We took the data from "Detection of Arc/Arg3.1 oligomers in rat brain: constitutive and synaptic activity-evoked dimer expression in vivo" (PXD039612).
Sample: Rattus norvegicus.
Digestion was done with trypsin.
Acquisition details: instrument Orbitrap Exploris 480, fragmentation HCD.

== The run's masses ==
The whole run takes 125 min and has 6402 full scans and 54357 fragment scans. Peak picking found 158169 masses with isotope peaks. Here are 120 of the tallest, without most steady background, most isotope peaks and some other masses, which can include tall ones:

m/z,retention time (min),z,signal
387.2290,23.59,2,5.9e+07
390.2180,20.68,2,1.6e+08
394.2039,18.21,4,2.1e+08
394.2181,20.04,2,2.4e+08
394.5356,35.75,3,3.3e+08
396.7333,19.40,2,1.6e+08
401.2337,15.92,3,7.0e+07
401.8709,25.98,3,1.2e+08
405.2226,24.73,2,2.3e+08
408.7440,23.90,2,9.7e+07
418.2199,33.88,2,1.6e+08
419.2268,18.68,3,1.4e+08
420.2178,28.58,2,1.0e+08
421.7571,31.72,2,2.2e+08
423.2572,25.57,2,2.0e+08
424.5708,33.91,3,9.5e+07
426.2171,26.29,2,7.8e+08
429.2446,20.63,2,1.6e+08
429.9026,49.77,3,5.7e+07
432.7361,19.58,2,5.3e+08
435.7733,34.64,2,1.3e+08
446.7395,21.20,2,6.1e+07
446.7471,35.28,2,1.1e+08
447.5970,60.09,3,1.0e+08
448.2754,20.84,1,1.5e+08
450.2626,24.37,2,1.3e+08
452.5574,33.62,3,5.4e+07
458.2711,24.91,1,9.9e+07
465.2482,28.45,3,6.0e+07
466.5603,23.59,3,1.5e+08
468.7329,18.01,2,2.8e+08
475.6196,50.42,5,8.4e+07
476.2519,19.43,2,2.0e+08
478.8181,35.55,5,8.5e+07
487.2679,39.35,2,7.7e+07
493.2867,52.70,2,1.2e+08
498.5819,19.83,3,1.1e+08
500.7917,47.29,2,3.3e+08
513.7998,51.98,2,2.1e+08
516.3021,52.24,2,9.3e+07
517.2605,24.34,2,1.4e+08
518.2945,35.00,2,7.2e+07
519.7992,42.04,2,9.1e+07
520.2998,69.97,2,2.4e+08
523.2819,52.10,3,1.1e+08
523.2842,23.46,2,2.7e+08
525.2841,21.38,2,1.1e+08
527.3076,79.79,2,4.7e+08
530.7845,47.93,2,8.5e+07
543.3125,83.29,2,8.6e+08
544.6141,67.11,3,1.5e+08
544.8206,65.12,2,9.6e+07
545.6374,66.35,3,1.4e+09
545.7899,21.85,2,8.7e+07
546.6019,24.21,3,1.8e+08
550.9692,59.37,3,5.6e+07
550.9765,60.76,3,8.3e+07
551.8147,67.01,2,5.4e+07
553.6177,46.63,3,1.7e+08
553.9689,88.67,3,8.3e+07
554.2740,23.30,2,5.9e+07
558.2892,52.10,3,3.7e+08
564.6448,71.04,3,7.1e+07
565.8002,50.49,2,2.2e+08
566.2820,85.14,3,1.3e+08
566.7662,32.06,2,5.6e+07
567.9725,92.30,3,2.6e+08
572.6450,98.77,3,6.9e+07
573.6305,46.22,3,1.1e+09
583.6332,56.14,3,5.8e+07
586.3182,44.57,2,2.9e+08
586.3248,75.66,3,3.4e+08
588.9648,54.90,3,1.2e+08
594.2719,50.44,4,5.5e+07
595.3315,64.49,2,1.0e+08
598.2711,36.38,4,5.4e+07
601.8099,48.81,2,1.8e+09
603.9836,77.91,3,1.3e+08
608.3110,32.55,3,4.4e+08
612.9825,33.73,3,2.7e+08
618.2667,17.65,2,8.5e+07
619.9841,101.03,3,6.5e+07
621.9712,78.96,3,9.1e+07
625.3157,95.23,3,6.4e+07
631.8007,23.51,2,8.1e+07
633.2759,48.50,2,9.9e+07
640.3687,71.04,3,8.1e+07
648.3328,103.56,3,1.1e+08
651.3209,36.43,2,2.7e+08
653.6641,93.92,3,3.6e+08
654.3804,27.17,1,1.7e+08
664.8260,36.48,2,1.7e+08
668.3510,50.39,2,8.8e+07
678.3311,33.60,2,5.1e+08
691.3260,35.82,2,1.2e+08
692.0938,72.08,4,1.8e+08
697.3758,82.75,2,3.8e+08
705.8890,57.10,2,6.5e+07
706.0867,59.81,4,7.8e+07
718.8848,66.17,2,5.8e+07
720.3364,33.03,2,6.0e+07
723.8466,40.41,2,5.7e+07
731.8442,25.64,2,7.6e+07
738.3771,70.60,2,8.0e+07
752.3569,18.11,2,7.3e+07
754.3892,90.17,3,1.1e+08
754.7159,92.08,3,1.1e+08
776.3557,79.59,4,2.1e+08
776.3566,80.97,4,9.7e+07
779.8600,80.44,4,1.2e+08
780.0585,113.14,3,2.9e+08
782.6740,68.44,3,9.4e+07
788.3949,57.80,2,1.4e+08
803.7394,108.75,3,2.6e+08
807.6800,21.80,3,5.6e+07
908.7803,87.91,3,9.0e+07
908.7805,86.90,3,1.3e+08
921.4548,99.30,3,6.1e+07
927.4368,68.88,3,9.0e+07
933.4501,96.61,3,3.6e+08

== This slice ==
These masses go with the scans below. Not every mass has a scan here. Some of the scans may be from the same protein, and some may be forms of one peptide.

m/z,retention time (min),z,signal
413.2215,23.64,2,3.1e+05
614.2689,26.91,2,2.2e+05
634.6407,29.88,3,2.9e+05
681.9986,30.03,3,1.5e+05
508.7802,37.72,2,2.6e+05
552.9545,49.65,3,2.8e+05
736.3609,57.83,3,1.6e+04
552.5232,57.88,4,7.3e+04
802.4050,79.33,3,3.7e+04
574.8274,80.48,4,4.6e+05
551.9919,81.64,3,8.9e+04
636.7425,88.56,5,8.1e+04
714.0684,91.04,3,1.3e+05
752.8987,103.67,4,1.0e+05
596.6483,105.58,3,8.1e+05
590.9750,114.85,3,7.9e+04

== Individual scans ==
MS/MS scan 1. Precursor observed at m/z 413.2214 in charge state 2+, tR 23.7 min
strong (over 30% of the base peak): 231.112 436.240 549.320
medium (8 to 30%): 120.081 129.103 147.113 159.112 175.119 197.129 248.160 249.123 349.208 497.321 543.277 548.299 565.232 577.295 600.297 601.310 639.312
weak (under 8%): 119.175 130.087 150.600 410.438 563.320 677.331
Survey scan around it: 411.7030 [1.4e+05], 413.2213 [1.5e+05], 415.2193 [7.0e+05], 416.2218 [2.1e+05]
Peak assignments:
| m/z | ion |
|---|---|
| 147.113 | y1 +K |
| 248.160 | y2 +T |
| 349.208 | y3 +T |
| 436.240 | y4 +S |
| 549.320 | y5 +L |
| 129.103 | y1-18 |
| 130.087 | y1-17 |
| 249.123 | a2 |
| 120.081 | imm(F) |
Sequence: EFLSTTK
Probability: 99%
From: Rho GTPase-activating protein 5 (Arhgap5, A6HBI5)

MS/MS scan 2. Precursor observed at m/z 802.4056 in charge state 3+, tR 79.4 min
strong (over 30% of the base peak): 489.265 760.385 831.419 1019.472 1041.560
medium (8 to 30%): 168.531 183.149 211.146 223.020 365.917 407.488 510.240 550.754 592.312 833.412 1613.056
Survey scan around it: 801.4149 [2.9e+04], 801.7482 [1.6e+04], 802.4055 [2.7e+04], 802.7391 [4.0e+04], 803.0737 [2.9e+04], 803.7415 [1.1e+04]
Peak assignments:
| m/z | ion |
|---|---|
| 489.265 | y5 |
| 760.385 | y8 +GVD |
| 831.419 | y9 +A |
| 1041.560 | y11 +PL |
| 833.412 | b7 |
| 1019.472 | b9 +GE |
| 510.240 | b9^2 |
Sequence: FSRDDVIGEVM(+15.99)VPLAGVDPSTGK
Probability: 90%
From: Synaptotagmin-11 (Syt11, O08835)

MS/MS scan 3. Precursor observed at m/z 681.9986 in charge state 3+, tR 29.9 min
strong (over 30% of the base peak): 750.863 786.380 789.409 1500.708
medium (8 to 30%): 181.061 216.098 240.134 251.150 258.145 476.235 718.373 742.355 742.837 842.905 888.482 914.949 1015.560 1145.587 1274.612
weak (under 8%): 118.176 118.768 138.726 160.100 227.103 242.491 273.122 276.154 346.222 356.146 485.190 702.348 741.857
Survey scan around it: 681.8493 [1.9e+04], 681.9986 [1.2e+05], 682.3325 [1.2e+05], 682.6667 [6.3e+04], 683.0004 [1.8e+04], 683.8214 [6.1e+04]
Peak assignments:
| m/z | ion |
|---|---|
| 276.154 | y2 +EK |
| 476.235 | y4 +AE |
| 718.373 | y6 +NK |
| 789.409 | y7 +A |
| 888.482 | y8 +V |
| 1145.587 | y10 +EQ |
| 1274.612 | y11 +E |
| 702.348 | y12^2 +E |
| 1500.708 | y13 +P |
| 750.863 | y13^2 |
| 786.380 | y14^2 +A |
| 914.949 | y17^2 +GSI |
| 216.098 | b2 +SQ |
| 273.122 | b3 +G |
| 258.145 | y2-18 |
| 741.857 | y13-18^2 |
| 742.355 | y13-17^2 |
| 227.103 | PE internal |
| 356.146 | PEE internal |
| 485.190 | PEEE internal |
Sequence: SQGSIAPEEEQVANKAEEK
Probability: 99%
From: SWI/SNF-related matrix-associated actin-dependent regulator of chromatin subfamily E member 1 (Smarce1, Q56A18)

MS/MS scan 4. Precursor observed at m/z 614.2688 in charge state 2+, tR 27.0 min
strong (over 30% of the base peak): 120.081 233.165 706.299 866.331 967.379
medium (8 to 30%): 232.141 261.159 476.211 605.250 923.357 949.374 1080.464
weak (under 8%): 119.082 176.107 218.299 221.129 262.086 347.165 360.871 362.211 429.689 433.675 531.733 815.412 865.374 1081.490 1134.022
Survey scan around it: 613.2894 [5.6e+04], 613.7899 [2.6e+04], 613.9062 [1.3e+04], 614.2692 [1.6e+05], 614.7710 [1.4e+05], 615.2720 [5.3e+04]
Peak assignments:
| m/z | ion |
|---|---|
| 232.141 | y2 +GR |
| 347.165 | y3 +D |
| 476.211 | y4 +E |
| 605.250 | y5 +E |
| 706.299 | y6 +T |
| 866.331 | y7 +C(+57.02) |
| 433.675 | y7^2 |
| 967.379 | y8 +T |
| 1080.464 | y9 +L |
| 261.159 | b2 +FL |
| 362.211 | b3 +T |
| 949.374 | y8-18 |
| 531.733 | y9-18^2 |
| 233.165 | a2 |
| 262.086 | TC(+57.02) internal |
| 120.081 | imm(F) |
Sequence: FLTC(+57.02)TEEDGR
Probability: 99%
From: Phytanoyl-CoA hydroxylase-interacting protein-like (Phyhipl, Q6AYN4)

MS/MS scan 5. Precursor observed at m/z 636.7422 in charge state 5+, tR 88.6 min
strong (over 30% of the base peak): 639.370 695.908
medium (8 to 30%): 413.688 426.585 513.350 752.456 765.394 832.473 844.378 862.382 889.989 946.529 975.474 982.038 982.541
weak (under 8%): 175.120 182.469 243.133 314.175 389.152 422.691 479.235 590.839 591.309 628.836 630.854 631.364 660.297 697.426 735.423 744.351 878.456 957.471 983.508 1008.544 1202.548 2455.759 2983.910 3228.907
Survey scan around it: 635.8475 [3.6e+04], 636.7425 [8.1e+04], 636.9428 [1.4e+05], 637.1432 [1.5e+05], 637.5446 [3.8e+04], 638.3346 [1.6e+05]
Peak assignments:
| m/z | ion |
|---|---|
| 175.120 | y1 +R |
| 513.350 | y4 +KPL |
| 590.839 | y10^2 |
| 639.370 | y11^2 +P |
| 426.585 | y11^3 |
| 695.908 | y12^2 +L |
| 752.456 | y13^2 +I |
| 832.473 | y14^2 +C(+57.02) |
| 889.989 | y15^2 +D |
| 946.529 | y16^2 +L |
| 631.364 | y16^3 |
| 982.038 | y17^2 +A |
| 660.297 | b7 |
| 862.382 | b9 +TT |
| 975.474 | b10 +L |
| 630.854 | y11-17^2 |
| 844.378 | b9-18 |
| 422.691 | b9-18^2 |
| 957.471 | b10-18 |
| 479.235 | b10-18^2 |
| 243.133 | LE internal |
| 314.175 | LEA internal |
| 389.152 | LDC(+57.02) internal |
| 982.541 | y17^2 isotope |
Sequence: (+57.02)-KDGSASGTTLLEALDC(+57.02)ILPPTRPTDKPLR
Probability: 30%
Also possible: K(+57.02)DGSASGTTLLEALDC(+57.02)ILPPTRPTDKPLR, probability 5%
From: Elongation factor 1-alpha 1 (Eef1a1, P62630), if the peptide is right

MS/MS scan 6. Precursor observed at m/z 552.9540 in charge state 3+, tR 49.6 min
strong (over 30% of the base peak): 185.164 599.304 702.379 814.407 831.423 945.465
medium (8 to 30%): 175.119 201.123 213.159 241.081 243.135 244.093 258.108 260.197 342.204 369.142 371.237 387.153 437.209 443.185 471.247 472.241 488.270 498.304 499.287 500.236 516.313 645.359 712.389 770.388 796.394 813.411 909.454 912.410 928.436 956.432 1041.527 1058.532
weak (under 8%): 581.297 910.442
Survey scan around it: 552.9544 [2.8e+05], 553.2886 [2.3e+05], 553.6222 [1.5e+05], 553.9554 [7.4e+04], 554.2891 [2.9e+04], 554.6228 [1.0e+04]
Peak assignments:
| m/z | ion |
|---|---|
| 260.197 | y2 +LK |
| 516.313 | y4 +QQ |
| 645.359 | y5 +E |
| 702.379 | y6 +G |
| 831.423 | y7 +E |
| 945.465 | y8 +N |
| 213.159 | b2 +VL |
| 342.204 | b3 +E |
| 471.247 | b4 +E |
| 599.304 | b5 +Q |
| 712.389 | b6 +I |
| 498.304 | y4-18 |
| 499.287 | y4-17 |
| 813.411 | y7-18 |
| 928.436 | y8-17 |
| 1041.527 | y9-17 |
| 770.388 | y13-18^2 |
| 581.297 | b5-18 |
| 185.164 | a2 |
| 243.135 | LE internal |
| 244.093 | NE internal |
| 258.108 | EQ internal |
| 369.142 | EEQ-18 internal |
| 387.153 | EEQ internal |
| 500.236 | LEEQ internal |
Sequence: VLEEQINEGEQQLK
Probability: 99%
From: Sorting nexin 4 (Snx4, E9PU13)

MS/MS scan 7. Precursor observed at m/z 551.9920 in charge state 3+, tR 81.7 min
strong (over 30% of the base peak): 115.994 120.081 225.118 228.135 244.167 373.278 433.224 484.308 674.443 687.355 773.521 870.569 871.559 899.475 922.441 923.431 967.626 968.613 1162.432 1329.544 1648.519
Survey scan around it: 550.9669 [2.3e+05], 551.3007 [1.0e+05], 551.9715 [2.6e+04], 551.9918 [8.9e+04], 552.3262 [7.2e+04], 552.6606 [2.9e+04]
Peak assignments:
| m/z | ion |
|---|---|
| 373.278 | y3 +LIK |
| 674.443 | y6 +TTV |
| 773.521 | y7 +V |
| 870.569 | y8 +P |
| 967.626 | y9 +P |
| 484.308 | y9^2 |
| 228.135 | b2 +LN |
| 687.355 | b6 |
Sequence: LNIVSC(+57.02)PPVTTVLIK
Probability: 90%
From: Amyloid-beta A4 precursor protein-binding family A member 2 (Apba2, O35431)

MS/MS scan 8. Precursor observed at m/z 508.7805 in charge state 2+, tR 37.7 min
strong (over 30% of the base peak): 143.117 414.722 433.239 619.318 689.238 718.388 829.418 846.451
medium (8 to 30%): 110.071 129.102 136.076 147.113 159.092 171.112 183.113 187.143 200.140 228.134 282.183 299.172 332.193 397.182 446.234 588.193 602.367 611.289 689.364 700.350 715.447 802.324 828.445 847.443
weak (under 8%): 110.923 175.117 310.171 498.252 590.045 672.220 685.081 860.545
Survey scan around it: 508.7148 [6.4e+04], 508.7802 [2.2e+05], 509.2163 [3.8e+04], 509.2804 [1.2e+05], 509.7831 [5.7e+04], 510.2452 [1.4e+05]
Peak assignments:
| m/z | ion |
|---|---|
| 147.113 | y1 +K |
| 332.193 | y3 +NA |
| 433.239 | y4 +T |
| 619.318 | y5 +W |
| 718.388 | y6 +V |
| 846.451 | y7 +Q |
| 171.112 | b2 +GI |
| 299.172 | b3 +Q |
| 129.102 | y1-18 |
| 200.140 | y2-18 |
| 828.445 | y7-18 |
| 829.418 | y7-17 |
| 414.722 | y7-18^2 |
| 143.117 | a2 |
| 228.134 | QV internal |
| 159.092 | imm(W) |
Sequence: GIQVWTNAK
Probability: 99%
From: Sorting nexin 4 (Snx4, E9PU13)

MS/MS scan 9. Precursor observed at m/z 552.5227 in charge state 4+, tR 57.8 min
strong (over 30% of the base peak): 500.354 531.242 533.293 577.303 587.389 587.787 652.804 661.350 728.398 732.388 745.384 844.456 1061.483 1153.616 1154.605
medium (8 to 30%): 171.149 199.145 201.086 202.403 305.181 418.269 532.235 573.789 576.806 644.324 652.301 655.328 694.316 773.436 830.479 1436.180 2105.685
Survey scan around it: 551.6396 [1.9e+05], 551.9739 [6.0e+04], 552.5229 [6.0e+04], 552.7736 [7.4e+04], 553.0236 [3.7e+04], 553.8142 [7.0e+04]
Peak assignments:
| m/z | ion |
|---|---|
| 305.181 | y3 +ASK |
| 418.269 | y4 +L |
| 533.293 | y5 +D |
| 661.350 | y6 +Q |
| 732.388 | y7 +A |
| 655.328 | b5 |
| 1061.483 | b8 +QYD |
| 531.242 | b8^2 |
| 587.787 | b9^2 +L |
| 652.301 | b10^2 +E |
| 644.324 | y6-17 |
| 694.316 | b11-17^2 |
| 652.804 | b10^2 isotope |
Sequence: KHELM(+15.99)QYDLETAAQDLASK
Probability: 99%
From: Sorting nexin 4 (Snx4, E9PU13)

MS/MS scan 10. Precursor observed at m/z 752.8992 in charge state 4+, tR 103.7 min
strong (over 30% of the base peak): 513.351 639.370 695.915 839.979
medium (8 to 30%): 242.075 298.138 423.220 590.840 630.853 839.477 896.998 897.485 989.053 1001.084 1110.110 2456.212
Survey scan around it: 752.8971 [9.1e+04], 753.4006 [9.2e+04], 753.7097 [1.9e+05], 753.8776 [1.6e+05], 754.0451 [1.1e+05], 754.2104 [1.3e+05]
Peak assignments:
| m/z | ion |
|---|---|
| 513.351 | y4 |
| 590.840 | y10^2 |
| 639.370 | y11^2 +P |
| 695.915 | y12^2 +L |
| 839.477 | y14^2 +C(+71.04)I |
| 896.998 | y15^2 +D |
| 989.053 | y17^2 +AL |
| 1110.110 | y19^2 +LE |
| 630.853 | y11-17^2 |
| 242.075 | b3-18 |
| 839.979 | y14^2 isotope |
Sequence: DGSASGTTLLEALDC(+71.04)ILPPTRPTDKPLR
Probability: 40%
From: Elongation factor 1-alpha 1 (Eef1a1, P62630), if the peptide is right

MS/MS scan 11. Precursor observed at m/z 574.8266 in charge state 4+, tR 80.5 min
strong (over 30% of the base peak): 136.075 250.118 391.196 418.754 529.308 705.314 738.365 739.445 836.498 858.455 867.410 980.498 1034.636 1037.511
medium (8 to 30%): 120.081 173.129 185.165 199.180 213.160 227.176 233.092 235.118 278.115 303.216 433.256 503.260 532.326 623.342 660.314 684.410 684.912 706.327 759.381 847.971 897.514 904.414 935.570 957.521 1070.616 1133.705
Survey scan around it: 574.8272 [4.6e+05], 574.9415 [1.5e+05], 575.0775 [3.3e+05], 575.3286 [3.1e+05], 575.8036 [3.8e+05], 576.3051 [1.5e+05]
Peak assignments:
| m/z | ion |
|---|---|
| 303.216 | y2 +KR |
| 529.308 | y4 +PE |
| 739.445 | y6 +PL |
| 836.498 | y7 +P |
| 418.754 | y7^2 |
| 935.570 | y8 +V |
| 1034.636 | y9 +V |
| 1133.705 | y10 +V |
| 684.410 | y12^2 +PH |
| 278.115 | b2 +NY |
| 391.196 | b3 +L |
| 250.118 | a2 |
| 185.165 | LV-28 internal |
| 199.180 | LL-28 internal |
| 213.160 | LV internal |
| 227.176 | LL internal |
| 235.118 | PH internal |
| 433.256 | PHVV internal |
| 532.326 | PHVVV internal |
| 136.075 | imm(Y) |
| 684.912 | y12^2 isotope |
Sequence: NYLLVYYPHVVVPPLPEKR
Probability: 99%
From: Sorting nexin 4 (Snx4, E9PU13)
Looks chimeric with: LGLEDFESLK [z=2] - y5 623.342, y6 738.365, y7 867.410, y8 980.498, y9 1037.511

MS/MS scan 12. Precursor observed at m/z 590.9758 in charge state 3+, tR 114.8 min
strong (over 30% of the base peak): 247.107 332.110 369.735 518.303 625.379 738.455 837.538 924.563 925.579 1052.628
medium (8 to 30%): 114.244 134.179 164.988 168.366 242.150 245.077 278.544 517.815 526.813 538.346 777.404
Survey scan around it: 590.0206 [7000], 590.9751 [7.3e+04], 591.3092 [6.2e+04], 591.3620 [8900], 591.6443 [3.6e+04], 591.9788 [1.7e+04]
Peak assignments:
| m/z | ion |
|---|---|
| 538.346 | y4 |
| 625.379 | y5 +S |
| 738.455 | y6 +I |
| 369.735 | y6^2 |
| 837.538 | y7 +V |
| 924.563 | y8 +S |
| 1052.628 | y9 +Q |
| 526.813 | y9^2 |
| 517.815 | y9-18^2 |
| 518.303 | y9-17^2 |
| 247.107 | a2 |
| 242.150 | LQ internal |
| 245.077 | DE internal |
| 332.110 | SDE internal |
Sequence: (-17.03)-QYSDELQSVISHLLR
Probability: 90%
From: Sorting nexin 4 (Snx4, E9PU13)

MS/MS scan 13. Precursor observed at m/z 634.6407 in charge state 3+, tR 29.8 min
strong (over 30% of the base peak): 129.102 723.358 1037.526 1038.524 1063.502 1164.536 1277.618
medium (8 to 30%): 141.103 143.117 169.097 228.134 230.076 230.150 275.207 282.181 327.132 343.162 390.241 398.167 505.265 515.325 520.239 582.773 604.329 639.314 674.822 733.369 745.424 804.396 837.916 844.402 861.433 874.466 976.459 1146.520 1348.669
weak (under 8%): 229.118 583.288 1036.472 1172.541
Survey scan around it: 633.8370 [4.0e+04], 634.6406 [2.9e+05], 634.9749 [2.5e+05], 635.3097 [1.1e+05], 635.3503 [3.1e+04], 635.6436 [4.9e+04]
Peak assignments:
| m/z | ion |
|---|---|
| 275.207 | y2 +KK |
| 505.265 | y4 +DD |
| 604.329 | y5 +V |
| 733.369 | y6 +E |
| 861.433 | y7 +Q |
| 976.459 | y8 +D |
| 1063.502 | y9 +S |
| 1164.536 | y10 +T |
| 582.773 | y10^2 |
| 1277.618 | y11 +I |
| 639.314 | y11^2 |
| 1348.669 | y12 +A |
| 723.358 | y13^2 +P |
| 228.134 | b3 +GGI |
| 343.162 | b4 +D |
| 129.102 | y1-18 |
| 844.402 | y7-17 |
| 1146.520 | y10-18 |
| 141.103 | PA-28 internal |
| 169.097 | PA internal |
| 229.118 | ID internal |
| 230.076 | DN internal |
| 282.181 | PAI internal |
| 327.132 | DNP internal |
| 398.167 | DNPA internal |
Sequence: GGIDNPAITSDQEVDDKK
Probability: 99%
From: Rho GTPase-activating protein 5 (Arhgap5, A6HBI5)

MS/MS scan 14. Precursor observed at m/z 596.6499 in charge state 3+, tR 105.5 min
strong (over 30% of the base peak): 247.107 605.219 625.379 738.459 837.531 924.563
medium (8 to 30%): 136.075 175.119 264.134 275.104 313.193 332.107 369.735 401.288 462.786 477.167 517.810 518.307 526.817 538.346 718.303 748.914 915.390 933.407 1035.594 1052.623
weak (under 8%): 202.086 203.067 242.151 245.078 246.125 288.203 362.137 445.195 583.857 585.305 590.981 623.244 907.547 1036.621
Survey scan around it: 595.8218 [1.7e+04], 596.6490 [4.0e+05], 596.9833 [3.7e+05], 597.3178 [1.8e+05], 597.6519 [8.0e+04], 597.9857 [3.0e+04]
Relative to scan 12, this peptide measures about 17.02 Da heavier. Recurring here: scan 12's y4, y5, y6, y6^2, y7, y8, y9 and y9^2.
Peak assignments:
| m/z | ion |
|---|---|
| 175.119 | y1 +R |
| 288.203 | y2 +L |
| 401.288 | y3 +L |
| 538.346 | y4 +H |
| 625.379 | y5 +S |
| 313.193 | y5^2 |
| 738.459 | y6 +I |
| 369.735 | y6^2 |
| 837.531 | y7 +V |
| 924.563 | y8 +S |
| 462.786 | y8^2 |
| 1052.623 | y9 +Q |
| 526.817 | y9^2 |
| 748.914 | y13^2 |
| 1035.594 | y9-17 |
| 517.810 | y9-18^2 |
| 518.307 | y9-17^2 |
| 275.104 | b2-17 |
| 362.137 | b3-17 |
| 477.167 | b4-17 |
| 605.219 | b5-18 |
| 718.303 | b6-18 |
| 264.134 | a2 |
| 203.067 | SD internal |
| 242.151 | LQ internal |
| 245.078 | DE internal |
| 332.107 | SDE internal |
| 445.195 | SDEL internal |
| 136.075 | imm(Y) |
Sequence: QYSDELQSVISHLLR
Probability: 99%
From: Sorting nexin 4 (Snx4, E9PU13)

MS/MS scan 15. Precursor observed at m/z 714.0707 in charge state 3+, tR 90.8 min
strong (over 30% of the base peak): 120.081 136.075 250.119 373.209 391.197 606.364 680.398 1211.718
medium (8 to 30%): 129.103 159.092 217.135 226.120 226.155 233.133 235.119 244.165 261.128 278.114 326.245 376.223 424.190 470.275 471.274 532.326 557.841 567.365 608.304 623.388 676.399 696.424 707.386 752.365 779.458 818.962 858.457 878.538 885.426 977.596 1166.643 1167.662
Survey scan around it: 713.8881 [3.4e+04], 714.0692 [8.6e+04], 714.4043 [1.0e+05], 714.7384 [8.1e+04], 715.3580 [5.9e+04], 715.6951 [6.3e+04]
Compared with scan 11, the neutral mass is about 156.09 Da lighter. Recurring here: scan 11's b2 and b3. Moved by the same mass, divided by the ion's charge: scan 11's y7 to 680.398 (y6 here), y9 to 878.538 (y8 here), y10 to 977.596 (y9 here), y12^2 to 606.364 (y11^2 here).
Peak assignments:
| m/z | ion |
|---|---|
| 373.209 | y3 +PEK |
| 680.398 | y6 +PPL |
| 779.458 | y7 +V |
| 878.538 | y8 +V |
| 977.596 | y9 +V |
| 557.841 | y10^2 +H |
| 1211.718 | y11 +P |
| 606.364 | y11^2 |
| 818.962 | y14^2 +VYY |
| 278.114 | b2 +NY |
| 391.197 | b3 +L |
| 129.103 | y1-18 |
| 250.119 | a2 |
| 235.119 | PH internal |
| 326.245 | LLV internal |
| 376.223 | LVY internal |
| 424.190 | YYP internal |
| 532.326 | PHVVV internal |
| 136.075 | imm(Y) |
Sequence: NYLLVYYPHVVVPPLPEK
Probability: 90%
From: Sorting nexin 4 (Snx4, E9PU13)

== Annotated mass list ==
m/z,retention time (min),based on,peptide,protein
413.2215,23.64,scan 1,EFLSTTK,Arhgap5
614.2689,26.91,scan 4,FLTC(+57.02)TEEDGR,Phyhipl
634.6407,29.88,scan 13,GGIDNPAITSDQEVDDKK,Arhgap5
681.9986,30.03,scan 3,SQGSIAPEEEQVANKAEEK,Smarce1
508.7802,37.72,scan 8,GIQVWTNAK,Snx4
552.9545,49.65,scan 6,VLEEQINEGEQQLK,Snx4
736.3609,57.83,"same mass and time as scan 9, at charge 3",KHELM(+15.99)QYDLETAAQDLASK,Snx4
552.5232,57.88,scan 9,KHELM(+15.99)QYDLETAAQDLASK,Snx4
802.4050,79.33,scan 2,FSRDDVIGEVM(+15.99)VPLAGVDPSTGK,Syt11
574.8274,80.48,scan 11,NYLLVYYPHVVVPPLPEKR,Snx4
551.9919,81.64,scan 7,LNIVSC(+57.02)PPVTTVLIK,Apba2
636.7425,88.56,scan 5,(+57.02)-KDGSASGTTLLEALDC(+57.02)ILPPTRPTDKPLR (only a guess),"Eef1a1, if the peptide is right"
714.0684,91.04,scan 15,NYLLVYYPHVVVPPLPEK,Snx4
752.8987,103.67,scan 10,DGSASGTTLLEALDC(+71.04)ILPPTRPTDKPLR (only a guess),"Eef1a1, if the peptide is right"
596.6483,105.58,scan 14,QYSDELQSVISHLLR,Snx4
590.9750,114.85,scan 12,(-17.03)-QYSDELQSVISHLLR,Snx4

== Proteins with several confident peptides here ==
- Scans 1 and 13: 2 peptides of Rho GTPase-activating protein 5 (Arhgap5, A6HBI5). These scans cover residues 1210-1227 and 1427-1433 of its 1503 residues.
- Scans 6, 8, 9, 11, 12, 14 and 15: 6 peptides of Sorting nexin 4 (Snx4, E9PU13). These scans cover residues 115-133, 225-239, 320-338, 377-390 and 436-444 of its 450 residues.